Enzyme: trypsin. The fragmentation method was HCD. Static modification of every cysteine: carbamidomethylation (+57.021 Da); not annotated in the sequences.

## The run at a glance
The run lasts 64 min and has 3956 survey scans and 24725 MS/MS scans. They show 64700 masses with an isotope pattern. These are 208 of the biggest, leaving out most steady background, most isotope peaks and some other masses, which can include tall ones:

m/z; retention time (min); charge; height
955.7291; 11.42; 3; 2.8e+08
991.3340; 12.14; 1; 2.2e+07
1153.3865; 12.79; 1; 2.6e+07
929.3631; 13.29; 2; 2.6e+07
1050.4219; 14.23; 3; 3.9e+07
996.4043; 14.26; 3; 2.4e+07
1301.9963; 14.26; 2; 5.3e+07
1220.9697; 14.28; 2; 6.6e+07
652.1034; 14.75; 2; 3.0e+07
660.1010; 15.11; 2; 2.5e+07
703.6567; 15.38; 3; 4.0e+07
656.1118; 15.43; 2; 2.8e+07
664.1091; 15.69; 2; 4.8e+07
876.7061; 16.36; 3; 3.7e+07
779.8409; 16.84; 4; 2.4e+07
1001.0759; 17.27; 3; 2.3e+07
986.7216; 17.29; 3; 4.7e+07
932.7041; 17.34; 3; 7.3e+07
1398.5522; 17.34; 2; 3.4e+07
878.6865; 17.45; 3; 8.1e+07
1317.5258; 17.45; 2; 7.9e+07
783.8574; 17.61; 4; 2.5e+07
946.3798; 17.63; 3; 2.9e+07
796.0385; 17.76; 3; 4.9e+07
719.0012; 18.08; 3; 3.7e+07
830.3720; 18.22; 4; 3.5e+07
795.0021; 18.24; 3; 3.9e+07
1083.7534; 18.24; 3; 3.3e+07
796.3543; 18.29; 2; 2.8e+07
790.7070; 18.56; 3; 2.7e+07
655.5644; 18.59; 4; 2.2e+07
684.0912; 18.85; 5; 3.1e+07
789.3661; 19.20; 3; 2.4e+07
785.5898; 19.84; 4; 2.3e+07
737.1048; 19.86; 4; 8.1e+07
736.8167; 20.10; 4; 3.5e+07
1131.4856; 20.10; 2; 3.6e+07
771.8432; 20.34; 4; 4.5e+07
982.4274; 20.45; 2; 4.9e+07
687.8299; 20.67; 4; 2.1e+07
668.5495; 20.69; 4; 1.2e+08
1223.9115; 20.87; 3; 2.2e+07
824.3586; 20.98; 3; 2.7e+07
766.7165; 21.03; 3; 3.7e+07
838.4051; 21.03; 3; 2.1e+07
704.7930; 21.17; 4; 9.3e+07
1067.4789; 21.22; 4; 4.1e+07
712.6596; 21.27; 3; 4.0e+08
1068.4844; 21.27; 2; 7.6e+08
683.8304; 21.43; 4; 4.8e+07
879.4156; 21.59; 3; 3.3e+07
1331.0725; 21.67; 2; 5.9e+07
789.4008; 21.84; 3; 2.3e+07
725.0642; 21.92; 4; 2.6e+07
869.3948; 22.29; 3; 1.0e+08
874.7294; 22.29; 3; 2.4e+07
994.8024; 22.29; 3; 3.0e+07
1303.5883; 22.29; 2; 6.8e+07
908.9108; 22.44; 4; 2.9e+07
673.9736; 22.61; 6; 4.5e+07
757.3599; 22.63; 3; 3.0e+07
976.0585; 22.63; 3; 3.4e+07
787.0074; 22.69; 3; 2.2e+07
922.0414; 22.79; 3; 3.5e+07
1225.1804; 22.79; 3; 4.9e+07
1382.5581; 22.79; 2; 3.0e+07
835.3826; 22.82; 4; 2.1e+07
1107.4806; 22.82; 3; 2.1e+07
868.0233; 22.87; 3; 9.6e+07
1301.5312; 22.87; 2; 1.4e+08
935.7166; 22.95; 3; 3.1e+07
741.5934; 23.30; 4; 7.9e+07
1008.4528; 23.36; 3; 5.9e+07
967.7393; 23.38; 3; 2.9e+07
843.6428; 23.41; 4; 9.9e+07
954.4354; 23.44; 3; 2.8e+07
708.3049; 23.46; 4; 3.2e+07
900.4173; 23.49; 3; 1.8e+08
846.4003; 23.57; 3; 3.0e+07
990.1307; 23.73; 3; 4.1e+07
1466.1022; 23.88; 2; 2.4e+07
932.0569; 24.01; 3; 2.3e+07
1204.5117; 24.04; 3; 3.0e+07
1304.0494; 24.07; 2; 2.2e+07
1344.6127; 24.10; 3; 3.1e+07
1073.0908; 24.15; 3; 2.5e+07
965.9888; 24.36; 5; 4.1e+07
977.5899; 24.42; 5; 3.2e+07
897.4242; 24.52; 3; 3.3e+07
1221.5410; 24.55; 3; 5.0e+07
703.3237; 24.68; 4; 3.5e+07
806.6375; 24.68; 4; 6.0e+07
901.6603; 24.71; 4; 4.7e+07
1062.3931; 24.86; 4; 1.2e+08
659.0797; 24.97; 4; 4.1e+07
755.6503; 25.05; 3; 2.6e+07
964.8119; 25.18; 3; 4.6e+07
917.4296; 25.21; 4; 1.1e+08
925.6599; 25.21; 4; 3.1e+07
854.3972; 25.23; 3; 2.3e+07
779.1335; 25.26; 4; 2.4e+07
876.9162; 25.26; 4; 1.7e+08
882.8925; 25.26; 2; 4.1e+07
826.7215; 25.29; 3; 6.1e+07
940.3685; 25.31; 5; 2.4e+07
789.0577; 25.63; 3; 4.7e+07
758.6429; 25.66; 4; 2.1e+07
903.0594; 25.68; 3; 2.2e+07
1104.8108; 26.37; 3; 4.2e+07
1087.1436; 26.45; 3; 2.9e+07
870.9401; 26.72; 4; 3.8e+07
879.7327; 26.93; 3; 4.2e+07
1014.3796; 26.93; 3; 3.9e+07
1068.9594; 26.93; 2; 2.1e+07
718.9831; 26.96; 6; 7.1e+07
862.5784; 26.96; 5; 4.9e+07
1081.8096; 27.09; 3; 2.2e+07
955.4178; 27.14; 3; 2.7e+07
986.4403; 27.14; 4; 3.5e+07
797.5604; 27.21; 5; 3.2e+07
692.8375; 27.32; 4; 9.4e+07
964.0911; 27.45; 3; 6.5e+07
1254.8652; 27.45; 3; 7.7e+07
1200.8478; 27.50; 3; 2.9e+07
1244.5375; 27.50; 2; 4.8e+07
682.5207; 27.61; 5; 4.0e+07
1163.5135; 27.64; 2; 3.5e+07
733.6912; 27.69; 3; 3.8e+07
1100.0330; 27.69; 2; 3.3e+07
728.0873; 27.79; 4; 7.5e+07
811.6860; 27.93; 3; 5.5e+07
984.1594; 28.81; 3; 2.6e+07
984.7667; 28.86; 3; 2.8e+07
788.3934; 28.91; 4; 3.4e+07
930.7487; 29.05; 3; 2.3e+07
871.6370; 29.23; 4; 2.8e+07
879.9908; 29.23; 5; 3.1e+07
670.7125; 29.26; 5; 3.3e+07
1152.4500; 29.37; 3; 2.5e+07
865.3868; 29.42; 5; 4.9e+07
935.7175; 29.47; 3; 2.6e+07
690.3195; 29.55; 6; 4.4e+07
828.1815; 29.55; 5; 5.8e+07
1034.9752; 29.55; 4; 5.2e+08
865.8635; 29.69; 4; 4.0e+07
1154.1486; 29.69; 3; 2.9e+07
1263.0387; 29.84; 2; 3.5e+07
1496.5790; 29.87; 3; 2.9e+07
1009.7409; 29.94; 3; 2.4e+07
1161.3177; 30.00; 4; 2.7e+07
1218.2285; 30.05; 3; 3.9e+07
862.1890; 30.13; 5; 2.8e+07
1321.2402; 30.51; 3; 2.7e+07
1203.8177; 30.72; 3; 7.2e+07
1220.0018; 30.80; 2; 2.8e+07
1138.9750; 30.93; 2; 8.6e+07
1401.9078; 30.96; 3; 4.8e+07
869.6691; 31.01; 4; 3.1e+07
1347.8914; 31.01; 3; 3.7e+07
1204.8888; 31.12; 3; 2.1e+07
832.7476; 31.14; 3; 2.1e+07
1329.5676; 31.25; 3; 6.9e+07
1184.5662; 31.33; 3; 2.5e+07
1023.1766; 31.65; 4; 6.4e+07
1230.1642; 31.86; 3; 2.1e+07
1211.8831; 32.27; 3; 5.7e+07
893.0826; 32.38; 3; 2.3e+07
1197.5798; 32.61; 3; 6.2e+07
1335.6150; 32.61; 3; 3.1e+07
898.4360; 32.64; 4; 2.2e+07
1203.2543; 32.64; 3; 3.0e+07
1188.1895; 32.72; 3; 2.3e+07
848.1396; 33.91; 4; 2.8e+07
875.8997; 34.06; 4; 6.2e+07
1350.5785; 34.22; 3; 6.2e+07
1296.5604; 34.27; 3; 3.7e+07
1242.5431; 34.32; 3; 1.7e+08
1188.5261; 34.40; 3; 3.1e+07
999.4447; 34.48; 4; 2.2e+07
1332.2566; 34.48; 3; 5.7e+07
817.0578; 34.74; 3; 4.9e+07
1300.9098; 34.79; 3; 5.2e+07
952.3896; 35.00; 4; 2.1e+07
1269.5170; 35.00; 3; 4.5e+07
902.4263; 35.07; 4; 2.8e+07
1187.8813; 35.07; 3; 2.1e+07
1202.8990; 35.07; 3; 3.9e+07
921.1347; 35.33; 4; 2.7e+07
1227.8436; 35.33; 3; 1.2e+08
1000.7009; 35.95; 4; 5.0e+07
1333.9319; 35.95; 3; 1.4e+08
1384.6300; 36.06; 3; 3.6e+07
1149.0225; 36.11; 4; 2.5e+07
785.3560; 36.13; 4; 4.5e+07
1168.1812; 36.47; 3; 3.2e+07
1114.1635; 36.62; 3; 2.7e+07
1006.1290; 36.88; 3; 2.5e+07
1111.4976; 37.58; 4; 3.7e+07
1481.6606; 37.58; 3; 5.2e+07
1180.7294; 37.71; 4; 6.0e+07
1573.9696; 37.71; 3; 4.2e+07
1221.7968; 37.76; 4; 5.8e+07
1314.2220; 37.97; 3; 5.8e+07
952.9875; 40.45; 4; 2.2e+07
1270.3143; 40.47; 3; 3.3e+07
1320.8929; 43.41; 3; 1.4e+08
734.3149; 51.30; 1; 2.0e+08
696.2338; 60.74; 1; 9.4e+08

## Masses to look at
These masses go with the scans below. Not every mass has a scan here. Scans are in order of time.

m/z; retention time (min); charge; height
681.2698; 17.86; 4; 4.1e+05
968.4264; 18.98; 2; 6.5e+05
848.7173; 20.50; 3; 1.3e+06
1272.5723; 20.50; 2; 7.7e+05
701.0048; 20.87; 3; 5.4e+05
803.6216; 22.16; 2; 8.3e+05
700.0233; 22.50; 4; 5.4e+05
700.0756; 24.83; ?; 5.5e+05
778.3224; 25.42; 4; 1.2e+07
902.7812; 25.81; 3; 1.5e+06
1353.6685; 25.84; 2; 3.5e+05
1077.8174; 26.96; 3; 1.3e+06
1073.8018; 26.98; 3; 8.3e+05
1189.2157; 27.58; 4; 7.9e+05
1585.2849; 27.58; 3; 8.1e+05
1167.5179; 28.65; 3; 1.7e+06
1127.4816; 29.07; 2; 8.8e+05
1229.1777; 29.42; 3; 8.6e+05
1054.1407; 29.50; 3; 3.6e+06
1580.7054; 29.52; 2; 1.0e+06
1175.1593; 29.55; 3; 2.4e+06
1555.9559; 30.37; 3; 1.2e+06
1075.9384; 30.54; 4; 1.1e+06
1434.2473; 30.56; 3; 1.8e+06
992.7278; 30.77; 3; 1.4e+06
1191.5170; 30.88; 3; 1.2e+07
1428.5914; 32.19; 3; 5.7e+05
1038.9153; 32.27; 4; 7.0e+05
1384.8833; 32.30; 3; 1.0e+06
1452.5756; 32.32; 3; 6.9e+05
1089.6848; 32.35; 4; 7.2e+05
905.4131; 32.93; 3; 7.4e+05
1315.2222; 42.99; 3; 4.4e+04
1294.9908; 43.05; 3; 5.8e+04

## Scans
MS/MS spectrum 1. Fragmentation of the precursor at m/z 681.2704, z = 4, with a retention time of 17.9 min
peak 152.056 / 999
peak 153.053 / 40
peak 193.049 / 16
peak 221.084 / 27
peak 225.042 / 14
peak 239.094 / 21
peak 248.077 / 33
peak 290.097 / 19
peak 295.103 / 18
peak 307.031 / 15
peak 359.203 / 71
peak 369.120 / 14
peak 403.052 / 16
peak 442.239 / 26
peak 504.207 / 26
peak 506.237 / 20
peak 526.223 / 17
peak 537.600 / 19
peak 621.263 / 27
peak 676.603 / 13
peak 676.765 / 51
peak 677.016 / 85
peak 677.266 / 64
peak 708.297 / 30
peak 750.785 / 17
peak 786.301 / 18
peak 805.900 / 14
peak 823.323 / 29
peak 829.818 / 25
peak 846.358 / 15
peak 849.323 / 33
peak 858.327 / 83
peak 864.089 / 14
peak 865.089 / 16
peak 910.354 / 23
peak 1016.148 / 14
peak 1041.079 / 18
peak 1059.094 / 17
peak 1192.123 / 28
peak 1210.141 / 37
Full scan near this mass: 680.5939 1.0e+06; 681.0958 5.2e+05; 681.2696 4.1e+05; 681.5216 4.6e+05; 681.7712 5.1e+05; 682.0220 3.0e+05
Proposed peptide: SSDVHSSGSSDAHMDASGPSDSDM[+15.9949]PSR
Match probability: 90%
Matched peaks:
  290.097 b3
  359.203 y3
  442.239 y4-CH4SO
  504.207 y9²⁺
  506.237 y4
  526.223 b5
  621.263 y5
  676.765 parent-H2O⁴⁺
  677.016 parent-NH3⁴⁺
  677.266 parent-NH3⁴⁺ M+1
  708.297 y6
  750.785 b15²⁺
  786.301 b16²⁺
  823.323 y7
  829.818 b17²⁺
  846.358 y8-CH4SO
  849.323 b18-H2O²⁺
  858.327 b18²⁺
  910.354 y8

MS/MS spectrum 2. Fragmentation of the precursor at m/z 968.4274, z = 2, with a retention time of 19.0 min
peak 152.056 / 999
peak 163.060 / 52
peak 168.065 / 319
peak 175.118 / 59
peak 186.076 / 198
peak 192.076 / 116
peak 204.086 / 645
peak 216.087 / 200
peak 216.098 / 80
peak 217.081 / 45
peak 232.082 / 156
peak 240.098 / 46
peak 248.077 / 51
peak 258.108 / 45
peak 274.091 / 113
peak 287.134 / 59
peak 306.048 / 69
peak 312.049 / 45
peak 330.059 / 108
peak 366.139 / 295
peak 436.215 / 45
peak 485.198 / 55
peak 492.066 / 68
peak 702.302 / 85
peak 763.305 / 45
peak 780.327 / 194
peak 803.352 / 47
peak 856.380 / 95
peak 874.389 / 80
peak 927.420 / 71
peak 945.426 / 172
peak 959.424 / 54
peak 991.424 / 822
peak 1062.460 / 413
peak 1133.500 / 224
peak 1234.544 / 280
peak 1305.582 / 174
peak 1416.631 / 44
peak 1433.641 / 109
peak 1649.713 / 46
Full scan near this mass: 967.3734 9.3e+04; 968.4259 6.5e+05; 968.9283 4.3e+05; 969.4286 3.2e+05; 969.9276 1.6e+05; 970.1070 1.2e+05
Proposed peptide: SGAASEQATAAPNPCSSSSR
Match probability: 99%
Matched peaks:
  175.118 y1
  216.098 b3
  217.081 int(SE)
  240.098 int(EQ-H2O)
  258.108 int(EQ)
  287.134 b4
  436.215 y4
  485.198 b6-H2O
  702.302 b8
  763.305 y7-NH3
  780.327 y7
  803.352 b9
  856.380 b10-H2O
  874.389 b10
  927.420 b11-H2O
  945.426 b11
  959.424 parent-H2O²⁺
  991.424 y9
  1062.460 y10
  1133.500 y11
  1234.544 y12
  1305.582 y13
  1433.641 y14
  1649.713 y16

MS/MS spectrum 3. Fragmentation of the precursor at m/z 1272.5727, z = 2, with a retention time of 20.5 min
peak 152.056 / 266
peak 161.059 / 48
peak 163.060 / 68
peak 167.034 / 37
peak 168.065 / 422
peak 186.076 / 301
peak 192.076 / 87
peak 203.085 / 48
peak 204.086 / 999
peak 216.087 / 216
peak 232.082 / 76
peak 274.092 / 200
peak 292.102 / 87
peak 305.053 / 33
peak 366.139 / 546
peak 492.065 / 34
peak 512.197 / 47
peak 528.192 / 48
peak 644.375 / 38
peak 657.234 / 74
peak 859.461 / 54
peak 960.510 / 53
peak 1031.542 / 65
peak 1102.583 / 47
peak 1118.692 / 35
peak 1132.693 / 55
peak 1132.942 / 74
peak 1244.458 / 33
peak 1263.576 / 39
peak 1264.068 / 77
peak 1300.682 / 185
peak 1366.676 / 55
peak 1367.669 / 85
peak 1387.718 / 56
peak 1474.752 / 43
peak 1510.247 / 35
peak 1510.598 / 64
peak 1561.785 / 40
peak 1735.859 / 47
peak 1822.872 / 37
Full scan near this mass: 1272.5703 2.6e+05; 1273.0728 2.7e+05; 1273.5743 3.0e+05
Proposed peptide: MAEESSSSSSSSSPTAATSQQQQLK
Match probability: 99%
Matched peaks:
  203.085 b2
  644.375 y5
  859.461 y7
  960.510 y8
  1031.542 y9
  1102.583 y10
  1244.458 b13
  1263.576 parent-H2O²⁺
  1264.068 parent-NH3²⁺
  1300.682 y12
  1387.718 y13
  1474.752 y14
  1561.785 y15
  1735.859 y17
  1822.872 y18

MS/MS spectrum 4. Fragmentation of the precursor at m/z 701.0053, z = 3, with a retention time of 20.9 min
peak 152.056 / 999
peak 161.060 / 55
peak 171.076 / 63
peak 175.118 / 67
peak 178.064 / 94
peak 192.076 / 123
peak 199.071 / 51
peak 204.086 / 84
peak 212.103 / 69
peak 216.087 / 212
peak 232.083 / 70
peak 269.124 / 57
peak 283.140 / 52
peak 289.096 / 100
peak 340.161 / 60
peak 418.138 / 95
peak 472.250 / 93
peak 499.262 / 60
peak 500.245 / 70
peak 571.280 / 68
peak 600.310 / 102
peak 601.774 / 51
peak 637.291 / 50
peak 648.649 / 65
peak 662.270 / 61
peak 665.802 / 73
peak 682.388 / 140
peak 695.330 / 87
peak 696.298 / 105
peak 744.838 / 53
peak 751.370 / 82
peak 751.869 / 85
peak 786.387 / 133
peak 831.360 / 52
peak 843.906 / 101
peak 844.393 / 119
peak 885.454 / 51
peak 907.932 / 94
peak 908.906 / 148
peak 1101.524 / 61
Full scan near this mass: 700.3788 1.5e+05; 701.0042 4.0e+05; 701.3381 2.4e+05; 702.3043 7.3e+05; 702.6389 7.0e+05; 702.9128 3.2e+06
Proposed peptide: ASQQNASSVCEEKPIPAER
Match probability: 90%
Matched peaks:
  175.118 y1
  269.124 b3-H2O
  472.250 y4
  682.388 y6
  695.330 parent-NH3³⁺
  751.370 y13²⁺
  751.869 y13²⁺ M+1
  843.906 y15²⁺
  907.932 y16²⁺

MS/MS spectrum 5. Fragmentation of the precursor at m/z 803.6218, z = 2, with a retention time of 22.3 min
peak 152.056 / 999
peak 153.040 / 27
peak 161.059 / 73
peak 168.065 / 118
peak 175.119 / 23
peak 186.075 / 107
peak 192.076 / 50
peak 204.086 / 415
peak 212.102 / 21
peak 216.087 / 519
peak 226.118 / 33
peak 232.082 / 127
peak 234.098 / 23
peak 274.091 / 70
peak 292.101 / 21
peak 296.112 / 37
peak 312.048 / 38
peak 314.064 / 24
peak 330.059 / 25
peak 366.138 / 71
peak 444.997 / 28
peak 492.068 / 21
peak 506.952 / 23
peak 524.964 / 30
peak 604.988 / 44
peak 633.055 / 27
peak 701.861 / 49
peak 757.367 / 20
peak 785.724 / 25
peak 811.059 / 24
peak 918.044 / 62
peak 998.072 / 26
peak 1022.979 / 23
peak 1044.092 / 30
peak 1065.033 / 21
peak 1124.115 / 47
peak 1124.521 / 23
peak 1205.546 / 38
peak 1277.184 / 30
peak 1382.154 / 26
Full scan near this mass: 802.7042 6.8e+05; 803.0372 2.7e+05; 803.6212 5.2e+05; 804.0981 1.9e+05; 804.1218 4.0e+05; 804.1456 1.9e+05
Proposed peptide: unidentified

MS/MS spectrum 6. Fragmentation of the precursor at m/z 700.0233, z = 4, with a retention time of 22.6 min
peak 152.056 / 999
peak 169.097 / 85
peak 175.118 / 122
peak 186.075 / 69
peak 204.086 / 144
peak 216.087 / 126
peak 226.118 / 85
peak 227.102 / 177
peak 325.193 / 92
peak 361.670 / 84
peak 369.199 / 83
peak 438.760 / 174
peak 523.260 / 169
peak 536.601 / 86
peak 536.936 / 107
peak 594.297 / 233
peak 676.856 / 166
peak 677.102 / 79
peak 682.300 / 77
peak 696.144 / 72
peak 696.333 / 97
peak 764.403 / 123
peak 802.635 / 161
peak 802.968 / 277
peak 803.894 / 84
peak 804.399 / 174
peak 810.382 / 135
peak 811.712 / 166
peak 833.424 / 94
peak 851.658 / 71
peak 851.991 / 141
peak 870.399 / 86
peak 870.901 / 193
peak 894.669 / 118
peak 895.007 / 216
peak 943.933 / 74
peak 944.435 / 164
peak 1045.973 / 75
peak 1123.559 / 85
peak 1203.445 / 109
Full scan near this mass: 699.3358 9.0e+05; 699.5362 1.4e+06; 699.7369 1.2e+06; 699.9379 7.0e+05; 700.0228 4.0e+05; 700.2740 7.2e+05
Proposed peptide: unknown

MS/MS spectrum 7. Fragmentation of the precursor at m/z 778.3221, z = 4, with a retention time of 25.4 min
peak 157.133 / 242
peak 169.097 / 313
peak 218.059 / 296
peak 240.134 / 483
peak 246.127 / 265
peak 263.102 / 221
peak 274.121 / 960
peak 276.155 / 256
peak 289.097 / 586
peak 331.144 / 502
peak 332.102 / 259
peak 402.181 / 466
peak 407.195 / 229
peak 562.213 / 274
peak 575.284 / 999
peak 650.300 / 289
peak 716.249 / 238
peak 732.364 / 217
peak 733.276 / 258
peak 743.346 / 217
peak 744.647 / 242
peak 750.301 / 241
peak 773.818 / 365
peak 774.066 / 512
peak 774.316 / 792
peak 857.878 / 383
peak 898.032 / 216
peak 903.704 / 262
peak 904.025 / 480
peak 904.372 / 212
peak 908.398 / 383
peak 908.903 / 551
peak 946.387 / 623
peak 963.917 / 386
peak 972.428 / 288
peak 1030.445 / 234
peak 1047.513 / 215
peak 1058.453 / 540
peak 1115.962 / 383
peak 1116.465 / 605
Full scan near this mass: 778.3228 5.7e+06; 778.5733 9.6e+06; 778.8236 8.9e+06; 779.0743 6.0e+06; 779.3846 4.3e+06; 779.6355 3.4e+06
Proposed peptide: LCGACGNFDGDQTNDWHDSQEKPAMEK
Match probability: 99%
Matched peaks:
  169.097 int(PA)
  218.059 int(CG)
  246.127 a2
  263.102 int(FD)
  274.121 b2
  276.155 y2
  289.097 int(CGA)
  331.144 b3
  332.102 int(CGN)
  402.181 b4
  407.195 y3
  562.213 b5
  575.284 y5
  650.300 y11²⁺
  716.249 b7-NH3
  733.276 b7
  743.346 y12²⁺
  773.818 parent-H2O⁴⁺
  774.066 parent-NH3⁴⁺
  774.316 parent-NH3⁴⁺ M+1
  857.878 y14²⁺
  903.704 y23³⁺
  908.398 y15²⁺
  908.903 y15²⁺ M+1
  946.387 y25³⁺
  963.917 y16-NH3²⁺
  972.428 y16²⁺
  1047.513 y9
  1058.453 y18²⁺
  1115.962 y19²⁺
  1116.465 y19²⁺ M+1

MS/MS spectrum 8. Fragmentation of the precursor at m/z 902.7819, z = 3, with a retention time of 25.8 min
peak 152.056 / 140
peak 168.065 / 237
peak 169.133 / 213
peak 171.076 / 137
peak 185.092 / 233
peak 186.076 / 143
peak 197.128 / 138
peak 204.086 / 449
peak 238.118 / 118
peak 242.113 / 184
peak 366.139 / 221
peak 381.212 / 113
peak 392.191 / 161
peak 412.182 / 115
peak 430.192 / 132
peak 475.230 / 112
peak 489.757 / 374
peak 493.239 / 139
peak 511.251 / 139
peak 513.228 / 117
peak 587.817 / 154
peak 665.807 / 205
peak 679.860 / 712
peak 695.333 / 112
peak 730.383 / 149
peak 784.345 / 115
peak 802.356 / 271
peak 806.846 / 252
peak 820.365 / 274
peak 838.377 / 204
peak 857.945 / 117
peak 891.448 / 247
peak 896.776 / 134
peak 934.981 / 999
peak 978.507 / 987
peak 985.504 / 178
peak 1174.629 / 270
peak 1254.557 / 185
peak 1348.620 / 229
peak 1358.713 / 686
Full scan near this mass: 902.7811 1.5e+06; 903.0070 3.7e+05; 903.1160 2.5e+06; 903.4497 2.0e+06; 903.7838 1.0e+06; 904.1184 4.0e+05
Proposed peptide: TSASTTSTTPGPGTTPSPVPTTSTASVSK
Match probability: 90%
Matched peaks:
  169.133 int(PV-CO)
  171.076 b2-H2O
  185.092 int(PS)
  197.128 int(PV)
  242.113 b3-H2O
  381.212 int(PSPV)
  430.192 b5-H2O
  489.757 y10²⁺
  511.251 int(PGPGTT)
  587.817 y12²⁺
  679.860 y14²⁺
  730.383 y15²⁺
  820.365 b9-H2O
  838.377 b9
  857.945 y18²⁺
  896.776 parent-H2O³⁺
  934.981 y20²⁺
  978.507 y10
  985.504 y21²⁺
  1174.629 y12
  1348.620 b15
  1358.713 y14

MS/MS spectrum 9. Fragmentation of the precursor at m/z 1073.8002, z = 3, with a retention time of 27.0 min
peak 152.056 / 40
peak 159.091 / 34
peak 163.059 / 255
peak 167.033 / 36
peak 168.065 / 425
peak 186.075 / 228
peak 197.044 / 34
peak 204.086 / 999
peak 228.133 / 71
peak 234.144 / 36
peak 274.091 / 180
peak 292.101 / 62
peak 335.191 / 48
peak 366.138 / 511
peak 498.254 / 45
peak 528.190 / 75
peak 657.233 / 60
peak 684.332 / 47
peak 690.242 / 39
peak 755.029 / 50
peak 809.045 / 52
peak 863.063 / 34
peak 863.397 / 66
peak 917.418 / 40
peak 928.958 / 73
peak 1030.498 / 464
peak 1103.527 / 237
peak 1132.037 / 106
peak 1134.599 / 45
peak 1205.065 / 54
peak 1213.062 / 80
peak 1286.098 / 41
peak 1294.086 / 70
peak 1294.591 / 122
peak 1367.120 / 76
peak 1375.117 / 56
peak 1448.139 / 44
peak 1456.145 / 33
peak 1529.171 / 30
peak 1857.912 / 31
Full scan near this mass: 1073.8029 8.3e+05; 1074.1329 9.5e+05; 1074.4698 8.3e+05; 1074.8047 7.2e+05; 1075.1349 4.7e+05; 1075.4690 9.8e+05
Proposed peptide: VQWEKNTTSVWYTSK, glycosylated (about 1362 Da of glycan, composition uncertain)
Match probability: 90%
Matched peaks:
  159.091 imm(W)
  168.065 HexNAc-2H2O
  186.075 HexNAc-H2O
  204.086 HexNAc
  228.133 b2
  234.144 y2
  335.191 y3
  366.138 HexHexNAc
  498.254 y4
  528.190 Hex2HexNAc
  684.332 y5
  755.029 Y2³⁺
  809.045 Y3³⁺
  863.063 Y4³⁺
  863.397 Y4³⁺ M+1
  928.958 Y0²⁺
  1030.498 Y1²⁺
  1103.527 Y1+Fuc²⁺
  1132.037 Y2²⁺
  1205.065 Y2+Fuc²⁺
  1213.062 Y3²⁺
  1294.086 Y4²⁺
  1294.591 Y4²⁺ M+1
  1375.117 Y5²⁺

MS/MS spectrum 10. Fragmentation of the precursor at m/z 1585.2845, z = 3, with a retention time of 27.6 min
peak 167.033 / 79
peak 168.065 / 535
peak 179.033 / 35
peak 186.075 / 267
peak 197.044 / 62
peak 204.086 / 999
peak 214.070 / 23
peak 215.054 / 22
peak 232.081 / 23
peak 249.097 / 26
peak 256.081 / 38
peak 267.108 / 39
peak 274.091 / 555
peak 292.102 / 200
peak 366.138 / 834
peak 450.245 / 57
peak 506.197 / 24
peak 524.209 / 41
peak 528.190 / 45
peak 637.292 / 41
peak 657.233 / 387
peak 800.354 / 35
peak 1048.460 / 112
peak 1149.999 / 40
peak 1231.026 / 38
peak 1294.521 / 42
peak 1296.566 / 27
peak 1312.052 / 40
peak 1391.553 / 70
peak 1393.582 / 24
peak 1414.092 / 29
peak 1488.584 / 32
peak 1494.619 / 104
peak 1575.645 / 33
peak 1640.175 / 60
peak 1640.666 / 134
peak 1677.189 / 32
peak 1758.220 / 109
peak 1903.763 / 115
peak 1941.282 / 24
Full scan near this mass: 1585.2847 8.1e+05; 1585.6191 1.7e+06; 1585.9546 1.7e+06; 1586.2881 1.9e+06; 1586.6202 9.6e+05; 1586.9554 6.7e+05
Proposed peptide: EHEGAIYPDNTTDFQR carrying about 2861 Da of N-glycan of unsettled composition
Match probability: 90%
Matched peaks:
  168.065 HexNAc-2H2O
  186.075 HexNAc-H2O
  204.086 HexNAc
  249.097 b2-H2O
  267.108 b2
  274.091 NeuAc-H2O
  292.102 NeuAc
  366.138 HexHexNAc
  450.245 y3
  506.197 b5-H2O
  524.209 b5
  528.190 Hex2HexNAc
  637.292 b6
  657.233 HexHexNAcNeuAc
  800.354 b7
  1048.460 Y1²⁺
  1149.999 Y2²⁺
  1231.026 Y3²⁺
  1312.052 Y4²⁺

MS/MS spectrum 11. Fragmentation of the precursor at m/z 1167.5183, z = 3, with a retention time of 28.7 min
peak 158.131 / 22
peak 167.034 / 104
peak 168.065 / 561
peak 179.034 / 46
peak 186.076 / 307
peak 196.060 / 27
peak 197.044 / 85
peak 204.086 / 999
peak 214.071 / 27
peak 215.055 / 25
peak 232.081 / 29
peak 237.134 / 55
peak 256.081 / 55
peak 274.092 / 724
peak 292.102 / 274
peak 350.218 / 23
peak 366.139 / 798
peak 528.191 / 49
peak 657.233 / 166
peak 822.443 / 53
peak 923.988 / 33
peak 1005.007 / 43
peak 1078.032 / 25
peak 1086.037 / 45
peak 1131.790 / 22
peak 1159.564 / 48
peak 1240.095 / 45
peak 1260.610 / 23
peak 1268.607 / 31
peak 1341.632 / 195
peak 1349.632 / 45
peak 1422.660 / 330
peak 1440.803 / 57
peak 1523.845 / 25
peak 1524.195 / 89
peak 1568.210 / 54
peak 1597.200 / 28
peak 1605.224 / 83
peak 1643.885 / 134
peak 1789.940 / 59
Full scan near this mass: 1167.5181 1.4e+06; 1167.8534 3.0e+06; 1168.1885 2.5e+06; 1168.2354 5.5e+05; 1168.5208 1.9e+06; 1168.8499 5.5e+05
Proposed peptide: unassigned

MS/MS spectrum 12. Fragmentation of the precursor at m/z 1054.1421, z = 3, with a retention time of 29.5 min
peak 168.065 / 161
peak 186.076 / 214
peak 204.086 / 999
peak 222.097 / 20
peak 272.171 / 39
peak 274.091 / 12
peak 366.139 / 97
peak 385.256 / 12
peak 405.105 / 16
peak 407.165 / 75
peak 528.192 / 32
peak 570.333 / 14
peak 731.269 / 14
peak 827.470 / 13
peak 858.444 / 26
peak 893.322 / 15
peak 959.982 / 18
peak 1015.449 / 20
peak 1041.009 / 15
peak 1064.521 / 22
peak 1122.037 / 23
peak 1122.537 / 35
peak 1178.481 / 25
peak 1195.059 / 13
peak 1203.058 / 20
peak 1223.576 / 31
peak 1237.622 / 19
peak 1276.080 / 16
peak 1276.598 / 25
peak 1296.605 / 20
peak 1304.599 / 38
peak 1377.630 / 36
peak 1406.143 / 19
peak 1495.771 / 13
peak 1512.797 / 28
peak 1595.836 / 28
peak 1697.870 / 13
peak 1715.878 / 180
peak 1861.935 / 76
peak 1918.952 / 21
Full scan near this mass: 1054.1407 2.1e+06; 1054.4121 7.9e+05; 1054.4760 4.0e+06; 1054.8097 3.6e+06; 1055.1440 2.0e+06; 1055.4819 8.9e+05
Proposed peptide: ITDIEN[+1647.6132]GSLANIPR
Match probability: 90%
Matched peaks:
  168.065 HexNAc-2H2O
  186.076 HexNAc-H2O
  204.086 HexNAc
  272.171 y2
  366.139 HexHexNAc
  385.256 y3
  528.192 Hex2HexNAc
  570.333 y5
  827.470 y8
  858.444 Y1²⁺
  959.982 Y2²⁺
  1041.009 Y3²⁺
  1122.037 Y4²⁺
  1122.537 Y4²⁺ M+1
  1203.058 Y5²⁺
  1512.797 Y0
  1715.878 Y1
  1861.935 Y1+Fuc
  1918.952 Y2

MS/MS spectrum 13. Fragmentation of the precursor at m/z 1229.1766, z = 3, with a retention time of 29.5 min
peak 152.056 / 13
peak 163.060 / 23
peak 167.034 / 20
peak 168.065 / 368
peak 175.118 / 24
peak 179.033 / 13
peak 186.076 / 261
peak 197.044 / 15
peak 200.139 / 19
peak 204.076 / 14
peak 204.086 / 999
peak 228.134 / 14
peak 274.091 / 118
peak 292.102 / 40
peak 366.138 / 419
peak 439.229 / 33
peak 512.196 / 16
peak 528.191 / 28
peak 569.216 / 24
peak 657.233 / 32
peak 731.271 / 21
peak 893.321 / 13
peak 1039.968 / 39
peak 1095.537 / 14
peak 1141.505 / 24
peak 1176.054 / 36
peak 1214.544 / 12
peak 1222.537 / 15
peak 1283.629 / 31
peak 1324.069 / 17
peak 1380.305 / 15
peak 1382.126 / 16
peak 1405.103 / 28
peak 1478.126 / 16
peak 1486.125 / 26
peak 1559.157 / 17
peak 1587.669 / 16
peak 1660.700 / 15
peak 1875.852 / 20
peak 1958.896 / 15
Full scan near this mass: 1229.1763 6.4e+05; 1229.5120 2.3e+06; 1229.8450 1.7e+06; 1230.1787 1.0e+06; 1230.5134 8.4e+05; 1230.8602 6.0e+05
Proposed peptide: NIETFTCDTQNITYR plus an N-glycan near 1810 Da; its composition is open
Match probability: 90%
Matched peaks:
  168.065 HexNAc-2H2O
  175.118 y1
  186.076 HexNAc-H2O
  200.139 a2
  204.086 HexNAc
  228.134 b2
  366.138 HexHexNAc
  439.229 y3
  512.196 HexHexNAcFuc
  528.191 Hex2HexNAc
  1039.968 Y1²⁺
  1141.505 Y2²⁺
  1214.544 Y2+Fuc²⁺
  1222.537 Y3²⁺
  1875.852 Y0

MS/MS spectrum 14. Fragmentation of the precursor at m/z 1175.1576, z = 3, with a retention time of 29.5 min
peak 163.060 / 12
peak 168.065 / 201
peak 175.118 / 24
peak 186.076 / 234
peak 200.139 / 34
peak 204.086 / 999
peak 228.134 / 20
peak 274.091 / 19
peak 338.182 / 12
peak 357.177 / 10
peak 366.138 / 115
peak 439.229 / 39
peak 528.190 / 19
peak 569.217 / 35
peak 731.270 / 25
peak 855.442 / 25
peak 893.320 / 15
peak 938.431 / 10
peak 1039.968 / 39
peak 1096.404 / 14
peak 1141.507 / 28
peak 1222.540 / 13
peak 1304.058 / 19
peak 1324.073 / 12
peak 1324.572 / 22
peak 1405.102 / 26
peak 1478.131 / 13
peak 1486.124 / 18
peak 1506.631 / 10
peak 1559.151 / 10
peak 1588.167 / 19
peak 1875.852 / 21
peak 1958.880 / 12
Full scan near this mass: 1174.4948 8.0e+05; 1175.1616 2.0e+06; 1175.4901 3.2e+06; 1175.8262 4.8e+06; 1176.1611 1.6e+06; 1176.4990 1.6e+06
Proposed peptide: NIETFTCDTQNITYR plus an N-glycan near 1648 Da; its composition is open
Match probability: 90%
Matched peaks:
  168.065 HexNAc-2H2O
  175.118 y1
  186.076 HexNAc-H2O
  200.139 a2
  204.086 HexNAc
  228.134 b2
  338.182 y2
  357.177 b3
  366.138 HexHexNAc
  439.229 y3
  528.190 Hex2HexNAc
  938.431 Y0²⁺
  1039.968 Y1²⁺
  1141.507 Y2²⁺
  1222.540 Y3²⁺
  1875.852 Y0

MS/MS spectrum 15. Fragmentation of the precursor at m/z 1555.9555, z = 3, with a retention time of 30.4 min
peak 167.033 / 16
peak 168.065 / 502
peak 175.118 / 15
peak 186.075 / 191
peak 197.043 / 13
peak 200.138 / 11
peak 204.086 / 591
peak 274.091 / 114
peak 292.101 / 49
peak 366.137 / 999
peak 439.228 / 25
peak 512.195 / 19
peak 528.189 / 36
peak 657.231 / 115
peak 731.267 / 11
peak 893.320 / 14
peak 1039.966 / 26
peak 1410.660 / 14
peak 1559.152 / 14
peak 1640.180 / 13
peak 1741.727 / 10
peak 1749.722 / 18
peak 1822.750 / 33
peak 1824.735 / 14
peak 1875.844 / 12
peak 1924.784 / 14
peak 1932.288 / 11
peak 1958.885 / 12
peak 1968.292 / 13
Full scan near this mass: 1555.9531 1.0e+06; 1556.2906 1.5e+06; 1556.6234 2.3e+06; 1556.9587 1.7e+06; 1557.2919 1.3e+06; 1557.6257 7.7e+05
Proposed peptide: none found

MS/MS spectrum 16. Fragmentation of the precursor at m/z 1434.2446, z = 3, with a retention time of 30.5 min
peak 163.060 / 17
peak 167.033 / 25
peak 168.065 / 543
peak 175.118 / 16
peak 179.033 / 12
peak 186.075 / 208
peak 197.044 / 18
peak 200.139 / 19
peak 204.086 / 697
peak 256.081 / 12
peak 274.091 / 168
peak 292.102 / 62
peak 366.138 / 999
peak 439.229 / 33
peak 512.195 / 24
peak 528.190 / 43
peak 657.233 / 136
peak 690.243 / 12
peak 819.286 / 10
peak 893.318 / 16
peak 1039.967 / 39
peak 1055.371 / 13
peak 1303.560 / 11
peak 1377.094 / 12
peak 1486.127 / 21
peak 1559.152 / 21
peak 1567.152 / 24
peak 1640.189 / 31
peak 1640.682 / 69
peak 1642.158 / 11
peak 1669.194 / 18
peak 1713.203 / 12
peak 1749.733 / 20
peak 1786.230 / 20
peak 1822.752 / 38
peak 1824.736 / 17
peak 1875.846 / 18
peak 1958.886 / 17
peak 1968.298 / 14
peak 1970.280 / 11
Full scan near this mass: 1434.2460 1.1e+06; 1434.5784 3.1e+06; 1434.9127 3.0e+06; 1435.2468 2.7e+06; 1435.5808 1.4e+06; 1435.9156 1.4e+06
Proposed peptide: no reliable match

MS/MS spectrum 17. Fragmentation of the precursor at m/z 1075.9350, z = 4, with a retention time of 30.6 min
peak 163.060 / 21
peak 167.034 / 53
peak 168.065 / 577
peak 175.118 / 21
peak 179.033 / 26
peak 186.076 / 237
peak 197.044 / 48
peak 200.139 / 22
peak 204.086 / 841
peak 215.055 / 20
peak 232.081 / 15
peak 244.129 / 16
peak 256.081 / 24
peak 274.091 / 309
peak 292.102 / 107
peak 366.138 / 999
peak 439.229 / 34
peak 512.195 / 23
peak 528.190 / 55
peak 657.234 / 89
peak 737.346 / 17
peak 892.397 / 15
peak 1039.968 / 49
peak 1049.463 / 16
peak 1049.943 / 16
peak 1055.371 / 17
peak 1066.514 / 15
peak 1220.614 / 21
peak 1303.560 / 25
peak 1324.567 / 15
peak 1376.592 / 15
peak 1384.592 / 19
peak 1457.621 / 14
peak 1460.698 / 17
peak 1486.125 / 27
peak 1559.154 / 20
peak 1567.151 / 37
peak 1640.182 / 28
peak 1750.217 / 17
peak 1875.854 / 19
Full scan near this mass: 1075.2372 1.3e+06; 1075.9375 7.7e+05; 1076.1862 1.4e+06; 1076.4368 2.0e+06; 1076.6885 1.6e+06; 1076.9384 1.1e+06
Proposed peptide: NIETFTCDTQN[+2424.8671]ITYR
Match probability: 90%
Matched peaks:
  168.065 HexNAc-2H2O
  175.118 y1
  186.076 HexNAc-H2O
  200.139 a2
  204.086 HexNAc
  274.091 NeuAc-H2O
  292.102 NeuAc
  366.138 HexHexNAc
  439.229 y3
  512.195 HexHexNAcFuc
  528.190 Hex2HexNAc
  657.234 HexHexNAcNeuAc
  1039.968 Y1²⁺
  1303.560 Y4²⁺
  1324.567 b11
  1384.592 Y5²⁺
  1875.854 Y0

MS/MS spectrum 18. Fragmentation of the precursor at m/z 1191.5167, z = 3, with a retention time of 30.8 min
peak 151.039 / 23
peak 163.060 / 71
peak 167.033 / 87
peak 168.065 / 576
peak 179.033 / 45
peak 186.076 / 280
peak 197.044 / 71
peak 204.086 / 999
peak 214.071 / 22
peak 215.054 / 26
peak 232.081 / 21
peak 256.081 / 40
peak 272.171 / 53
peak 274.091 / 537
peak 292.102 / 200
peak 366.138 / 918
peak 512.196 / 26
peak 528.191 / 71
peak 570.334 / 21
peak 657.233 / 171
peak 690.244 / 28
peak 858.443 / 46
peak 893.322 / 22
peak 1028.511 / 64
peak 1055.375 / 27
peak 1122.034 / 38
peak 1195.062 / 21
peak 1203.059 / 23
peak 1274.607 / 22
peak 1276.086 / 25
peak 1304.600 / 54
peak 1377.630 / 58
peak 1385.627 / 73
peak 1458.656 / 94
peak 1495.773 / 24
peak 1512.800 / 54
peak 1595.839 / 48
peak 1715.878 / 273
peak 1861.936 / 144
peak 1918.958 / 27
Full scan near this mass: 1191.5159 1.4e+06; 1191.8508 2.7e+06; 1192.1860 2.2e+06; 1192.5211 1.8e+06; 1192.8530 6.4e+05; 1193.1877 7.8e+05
Proposed peptide: unknown

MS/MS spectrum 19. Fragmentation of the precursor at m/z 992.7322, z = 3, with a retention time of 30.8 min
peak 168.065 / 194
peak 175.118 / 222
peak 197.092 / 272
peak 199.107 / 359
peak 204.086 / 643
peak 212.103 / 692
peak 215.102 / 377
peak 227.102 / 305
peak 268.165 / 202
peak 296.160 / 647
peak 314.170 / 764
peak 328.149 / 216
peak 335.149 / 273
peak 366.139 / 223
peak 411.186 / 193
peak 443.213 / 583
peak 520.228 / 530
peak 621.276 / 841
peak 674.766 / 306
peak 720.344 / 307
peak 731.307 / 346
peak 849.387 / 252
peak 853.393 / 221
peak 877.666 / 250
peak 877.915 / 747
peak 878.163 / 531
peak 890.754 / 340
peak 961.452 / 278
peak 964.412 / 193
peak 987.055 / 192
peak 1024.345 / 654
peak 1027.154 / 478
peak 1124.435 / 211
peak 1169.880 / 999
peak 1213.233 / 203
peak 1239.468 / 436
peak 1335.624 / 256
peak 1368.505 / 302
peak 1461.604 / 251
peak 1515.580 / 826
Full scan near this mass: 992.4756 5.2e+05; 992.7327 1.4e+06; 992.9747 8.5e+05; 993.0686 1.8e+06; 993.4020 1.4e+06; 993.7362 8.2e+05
Proposed peptide: KCDCSGNSDPNLIFEDCDEVTGQCR
Match probability: 99%
Matched peaks:
  175.118 y1
  335.149 y2
  520.228 y4
  621.276 y5
  674.766 b12²⁺
  720.344 y6
  731.307 b13²⁺
  849.387 y7
  964.412 y8
  987.055 parent-NH3³⁺
  1024.345 b9
  1124.435 y9
  1239.468 y10
  1368.505 y11
  1461.604 b13
  1515.580 y12

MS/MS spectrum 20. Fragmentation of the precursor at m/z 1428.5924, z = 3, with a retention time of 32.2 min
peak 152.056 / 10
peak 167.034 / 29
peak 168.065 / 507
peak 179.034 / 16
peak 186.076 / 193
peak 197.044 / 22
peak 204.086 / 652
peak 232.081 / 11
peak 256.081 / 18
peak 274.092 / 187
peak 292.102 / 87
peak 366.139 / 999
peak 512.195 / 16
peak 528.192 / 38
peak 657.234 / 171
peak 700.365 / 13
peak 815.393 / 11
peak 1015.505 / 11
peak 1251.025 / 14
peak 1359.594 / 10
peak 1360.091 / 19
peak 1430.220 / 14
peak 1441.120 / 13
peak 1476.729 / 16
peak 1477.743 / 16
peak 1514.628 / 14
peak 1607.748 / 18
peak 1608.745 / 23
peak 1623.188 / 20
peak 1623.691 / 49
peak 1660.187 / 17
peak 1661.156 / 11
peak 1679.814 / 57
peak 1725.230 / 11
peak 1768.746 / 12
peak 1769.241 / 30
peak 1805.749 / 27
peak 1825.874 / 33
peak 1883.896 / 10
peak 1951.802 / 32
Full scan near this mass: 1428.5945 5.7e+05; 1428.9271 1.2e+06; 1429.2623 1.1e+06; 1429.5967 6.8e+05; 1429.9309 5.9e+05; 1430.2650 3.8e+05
Proposed peptide: YANITVDYLYNK plus an N-glycan near 2807 Da; its composition is open
Match probability: 90%
Matched peaks:
  168.065 HexNAc-2H2O
  186.076 HexNAc-H2O
  204.086 HexNAc
  366.139 HexHexNAc
  512.195 HexHexNAcFuc
  528.192 Hex2HexNAc
  700.365 y5
  815.393 y6
  1015.505 y8
  1476.729 Y0
  1477.743 Y0 M+1
  1679.814 Y1
  1825.874 Y1+Fuc

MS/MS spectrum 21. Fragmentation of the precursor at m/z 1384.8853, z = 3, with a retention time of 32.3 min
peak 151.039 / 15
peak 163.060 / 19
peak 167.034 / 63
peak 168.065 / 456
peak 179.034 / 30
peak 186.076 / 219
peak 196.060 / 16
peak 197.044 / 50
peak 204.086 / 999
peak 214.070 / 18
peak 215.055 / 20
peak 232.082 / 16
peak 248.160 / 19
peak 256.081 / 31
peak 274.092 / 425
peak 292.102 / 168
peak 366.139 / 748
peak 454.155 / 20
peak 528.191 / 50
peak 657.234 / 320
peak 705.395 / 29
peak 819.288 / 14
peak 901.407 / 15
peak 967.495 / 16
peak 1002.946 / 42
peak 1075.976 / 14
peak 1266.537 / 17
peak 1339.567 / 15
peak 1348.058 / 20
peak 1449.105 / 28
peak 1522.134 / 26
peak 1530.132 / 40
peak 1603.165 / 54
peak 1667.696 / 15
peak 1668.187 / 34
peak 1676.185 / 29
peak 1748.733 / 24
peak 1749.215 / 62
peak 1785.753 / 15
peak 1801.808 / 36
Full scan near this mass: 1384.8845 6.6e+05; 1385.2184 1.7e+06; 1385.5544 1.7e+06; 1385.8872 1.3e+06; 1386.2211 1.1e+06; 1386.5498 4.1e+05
Proposed peptide: TAVN[+2350.8304]CSSDFDACLITK
Match probability: 90%
Matched peaks:
  168.065 HexNAc-2H2O
  186.076 HexNAc-H2O
  204.086 HexNAc
  248.160 y2
  274.092 NeuAc-H2O
  292.102 NeuAc
  366.139 HexHexNAc
  528.191 Hex2HexNAc
  657.234 HexHexNAcNeuAc
  705.395 y6
  901.407 Y0²⁺
  967.495 y8
  1002.946 Y1²⁺
  1075.976 Y1+Fuc²⁺
  1266.537 Y4²⁺
  1801.808 Y0

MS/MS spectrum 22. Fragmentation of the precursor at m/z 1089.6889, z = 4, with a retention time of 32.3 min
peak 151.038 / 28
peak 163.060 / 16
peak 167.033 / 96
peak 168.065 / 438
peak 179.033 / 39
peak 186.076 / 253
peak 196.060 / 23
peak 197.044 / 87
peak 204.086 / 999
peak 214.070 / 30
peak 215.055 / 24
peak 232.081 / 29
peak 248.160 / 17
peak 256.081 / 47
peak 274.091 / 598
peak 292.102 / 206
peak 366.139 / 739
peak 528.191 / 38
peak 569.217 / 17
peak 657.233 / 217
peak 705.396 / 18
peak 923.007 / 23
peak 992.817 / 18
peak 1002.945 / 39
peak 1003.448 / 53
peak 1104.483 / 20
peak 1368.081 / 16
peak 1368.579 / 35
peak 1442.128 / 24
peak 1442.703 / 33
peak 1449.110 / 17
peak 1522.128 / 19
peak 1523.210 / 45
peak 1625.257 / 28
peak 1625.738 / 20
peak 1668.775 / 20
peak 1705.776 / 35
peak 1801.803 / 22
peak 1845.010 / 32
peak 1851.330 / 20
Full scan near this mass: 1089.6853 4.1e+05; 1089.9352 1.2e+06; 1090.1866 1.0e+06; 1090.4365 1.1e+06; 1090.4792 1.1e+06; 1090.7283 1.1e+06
Proposed peptide: not identified

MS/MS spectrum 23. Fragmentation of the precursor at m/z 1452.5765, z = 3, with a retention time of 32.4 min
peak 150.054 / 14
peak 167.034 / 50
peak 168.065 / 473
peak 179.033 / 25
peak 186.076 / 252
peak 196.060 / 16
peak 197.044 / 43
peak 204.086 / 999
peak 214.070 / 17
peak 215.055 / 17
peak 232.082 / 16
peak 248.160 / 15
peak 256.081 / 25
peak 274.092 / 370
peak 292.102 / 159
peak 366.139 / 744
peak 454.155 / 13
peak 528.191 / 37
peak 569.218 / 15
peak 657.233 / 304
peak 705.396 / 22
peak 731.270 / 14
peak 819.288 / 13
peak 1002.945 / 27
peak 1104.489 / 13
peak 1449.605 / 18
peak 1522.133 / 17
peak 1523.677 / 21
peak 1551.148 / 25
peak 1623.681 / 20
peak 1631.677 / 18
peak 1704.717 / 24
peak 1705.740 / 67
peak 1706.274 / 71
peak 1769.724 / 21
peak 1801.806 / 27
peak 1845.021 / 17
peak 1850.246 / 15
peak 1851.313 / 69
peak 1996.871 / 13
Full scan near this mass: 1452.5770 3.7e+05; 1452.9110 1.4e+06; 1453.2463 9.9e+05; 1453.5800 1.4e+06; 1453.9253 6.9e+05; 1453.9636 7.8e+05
Proposed peptide: no confident match

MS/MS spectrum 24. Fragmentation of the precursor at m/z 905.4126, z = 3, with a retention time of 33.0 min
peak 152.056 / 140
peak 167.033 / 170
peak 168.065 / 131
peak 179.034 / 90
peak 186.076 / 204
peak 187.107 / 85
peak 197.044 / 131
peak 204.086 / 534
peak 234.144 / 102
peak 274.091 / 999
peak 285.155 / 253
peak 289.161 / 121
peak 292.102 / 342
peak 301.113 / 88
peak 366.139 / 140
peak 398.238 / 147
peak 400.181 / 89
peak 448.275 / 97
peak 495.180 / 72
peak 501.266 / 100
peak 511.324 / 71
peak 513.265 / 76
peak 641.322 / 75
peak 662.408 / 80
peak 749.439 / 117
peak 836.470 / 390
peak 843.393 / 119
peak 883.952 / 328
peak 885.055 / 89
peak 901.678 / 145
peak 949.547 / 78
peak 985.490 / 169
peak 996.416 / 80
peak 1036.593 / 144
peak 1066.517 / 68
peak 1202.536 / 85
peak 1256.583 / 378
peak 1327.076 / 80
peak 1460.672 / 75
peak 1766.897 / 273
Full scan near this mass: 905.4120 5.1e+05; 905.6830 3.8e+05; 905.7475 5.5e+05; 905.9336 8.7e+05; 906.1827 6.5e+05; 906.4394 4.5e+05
Proposed peptide: unassigned

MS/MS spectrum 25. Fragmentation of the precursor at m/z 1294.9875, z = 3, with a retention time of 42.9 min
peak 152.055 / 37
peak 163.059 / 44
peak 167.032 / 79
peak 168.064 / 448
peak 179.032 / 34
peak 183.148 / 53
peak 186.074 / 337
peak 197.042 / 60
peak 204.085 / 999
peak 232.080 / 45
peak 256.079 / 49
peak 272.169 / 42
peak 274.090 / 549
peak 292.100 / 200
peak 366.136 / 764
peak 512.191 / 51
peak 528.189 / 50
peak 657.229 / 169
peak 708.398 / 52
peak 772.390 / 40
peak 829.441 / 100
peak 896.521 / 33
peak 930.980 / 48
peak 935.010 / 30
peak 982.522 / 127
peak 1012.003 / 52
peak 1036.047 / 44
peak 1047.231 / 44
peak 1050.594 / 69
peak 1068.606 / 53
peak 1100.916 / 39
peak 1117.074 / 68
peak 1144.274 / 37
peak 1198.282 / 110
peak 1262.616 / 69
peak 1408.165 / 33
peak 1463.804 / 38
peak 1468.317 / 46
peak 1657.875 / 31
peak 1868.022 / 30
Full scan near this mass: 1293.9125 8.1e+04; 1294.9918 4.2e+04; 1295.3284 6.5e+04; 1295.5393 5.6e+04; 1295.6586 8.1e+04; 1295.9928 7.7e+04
Proposed peptide: none found

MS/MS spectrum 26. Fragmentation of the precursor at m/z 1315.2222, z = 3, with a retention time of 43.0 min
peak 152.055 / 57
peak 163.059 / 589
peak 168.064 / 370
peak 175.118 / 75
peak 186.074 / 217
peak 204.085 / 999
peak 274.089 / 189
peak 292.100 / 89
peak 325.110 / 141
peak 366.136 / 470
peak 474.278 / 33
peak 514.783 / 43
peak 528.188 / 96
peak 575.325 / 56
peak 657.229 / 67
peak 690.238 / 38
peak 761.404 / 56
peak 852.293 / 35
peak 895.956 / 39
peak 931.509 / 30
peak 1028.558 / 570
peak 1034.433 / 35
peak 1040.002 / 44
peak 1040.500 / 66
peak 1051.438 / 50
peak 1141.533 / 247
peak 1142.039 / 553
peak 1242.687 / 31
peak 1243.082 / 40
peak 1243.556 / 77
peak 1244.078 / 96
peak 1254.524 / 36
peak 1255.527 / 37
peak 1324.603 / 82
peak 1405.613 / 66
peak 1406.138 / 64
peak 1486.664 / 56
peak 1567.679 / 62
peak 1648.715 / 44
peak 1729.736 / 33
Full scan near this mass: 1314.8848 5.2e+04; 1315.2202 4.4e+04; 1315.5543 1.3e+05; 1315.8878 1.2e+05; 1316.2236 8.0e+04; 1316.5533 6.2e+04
Proposed peptide: TGYSGPNCTIPGLWTWLR with an N-glycan of about 1865 Da, composition not settled
Match probability: 90%
Matched peaks:
  168.064 HexNAc-2H2O
  175.118 y1
  186.074 HexNAc-H2O
  204.085 HexNAc
  366.136 HexHexNAc
  474.278 y3
  514.783 y8²⁺
  528.188 Hex2HexNAc
  575.325 y4
  761.404 y5
  931.509 y7
  1028.558 y8
  1040.002 Y0²⁺
  1040.500 Y0²⁺ M+1
  1051.438 b10
  1141.533 Y1²⁺
  1142.039 Y1²⁺ M+1
  1242.687 y10
  1243.082 Y2²⁺
  1486.664 b14-H2O

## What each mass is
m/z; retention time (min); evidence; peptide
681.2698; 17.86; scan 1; SSDVHSSGSSDAHMDASGPSDSDM[+15.9949]PSR
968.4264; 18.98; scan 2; SGAASEQATAAPNPCSSSSR
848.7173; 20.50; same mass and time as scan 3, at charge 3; MAEESSSSSSSSSPTAATSQQQQLK
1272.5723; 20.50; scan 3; MAEESSSSSSSSSPTAATSQQQQLK
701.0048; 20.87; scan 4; ASQQNASSVCEEKPIPAER
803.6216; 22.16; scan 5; unknown
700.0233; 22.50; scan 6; unknown
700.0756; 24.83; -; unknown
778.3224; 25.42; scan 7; LCGACGNFDGDQTNDWHDSQEKPAMEK
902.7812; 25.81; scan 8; TSASTTSTTPGPGTTPSPVPTTSTASVSK
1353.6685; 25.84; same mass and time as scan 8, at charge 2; TSASTTSTTPGPGTTPSPVPTTSTASVSK
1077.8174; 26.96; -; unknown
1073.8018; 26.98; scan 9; VQWEKNTTSVWYTSK, glycosylated (about 1362 Da of glycan, composition uncertain)
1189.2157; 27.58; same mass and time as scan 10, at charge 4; EHEGAIYPDNTTDFQR, glycosylated (about 2861 Da of glycan, composition uncertain)
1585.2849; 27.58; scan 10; EHEGAIYPDNTTDFQR with an N-glycan of about 2861 Da, composition not settled
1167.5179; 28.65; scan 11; unknown
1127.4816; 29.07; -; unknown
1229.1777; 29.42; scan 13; NIETFTCDTQNITYR, glycosylated (about 1810 Da of glycan, composition uncertain)
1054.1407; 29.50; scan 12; ITDIEN[+1647.6132]GSLANIPR
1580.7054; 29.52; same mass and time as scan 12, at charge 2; ITDIEN[+1647.6132]GSLANIPR
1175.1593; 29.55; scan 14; NIETFTCDTQNITYR plus an N-glycan near 1648 Da; its composition is open
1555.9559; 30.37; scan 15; unknown
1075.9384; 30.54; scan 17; NIETFTCDTQN[+2424.8671]ITYR
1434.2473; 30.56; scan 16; unknown
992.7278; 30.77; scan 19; KCDCSGNSDPNLIFEDCDEVTGQCR
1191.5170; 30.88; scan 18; unknown
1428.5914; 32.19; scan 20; YANITVDYLYNK plus an N-glycan near 2807 Da; its composition is open
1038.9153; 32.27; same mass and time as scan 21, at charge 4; TAVN[+2350.8304]CSSDFDACLITK
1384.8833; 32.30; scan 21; TAVN[+2350.8304]CSSDFDACLITK
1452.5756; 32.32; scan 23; unknown
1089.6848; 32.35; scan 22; unknown
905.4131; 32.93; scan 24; unknown
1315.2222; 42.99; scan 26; TGYSGPNCTIPGLWTWLR, glycosylated (about 1865 Da of glycan, composition uncertain)
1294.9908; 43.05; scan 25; unknown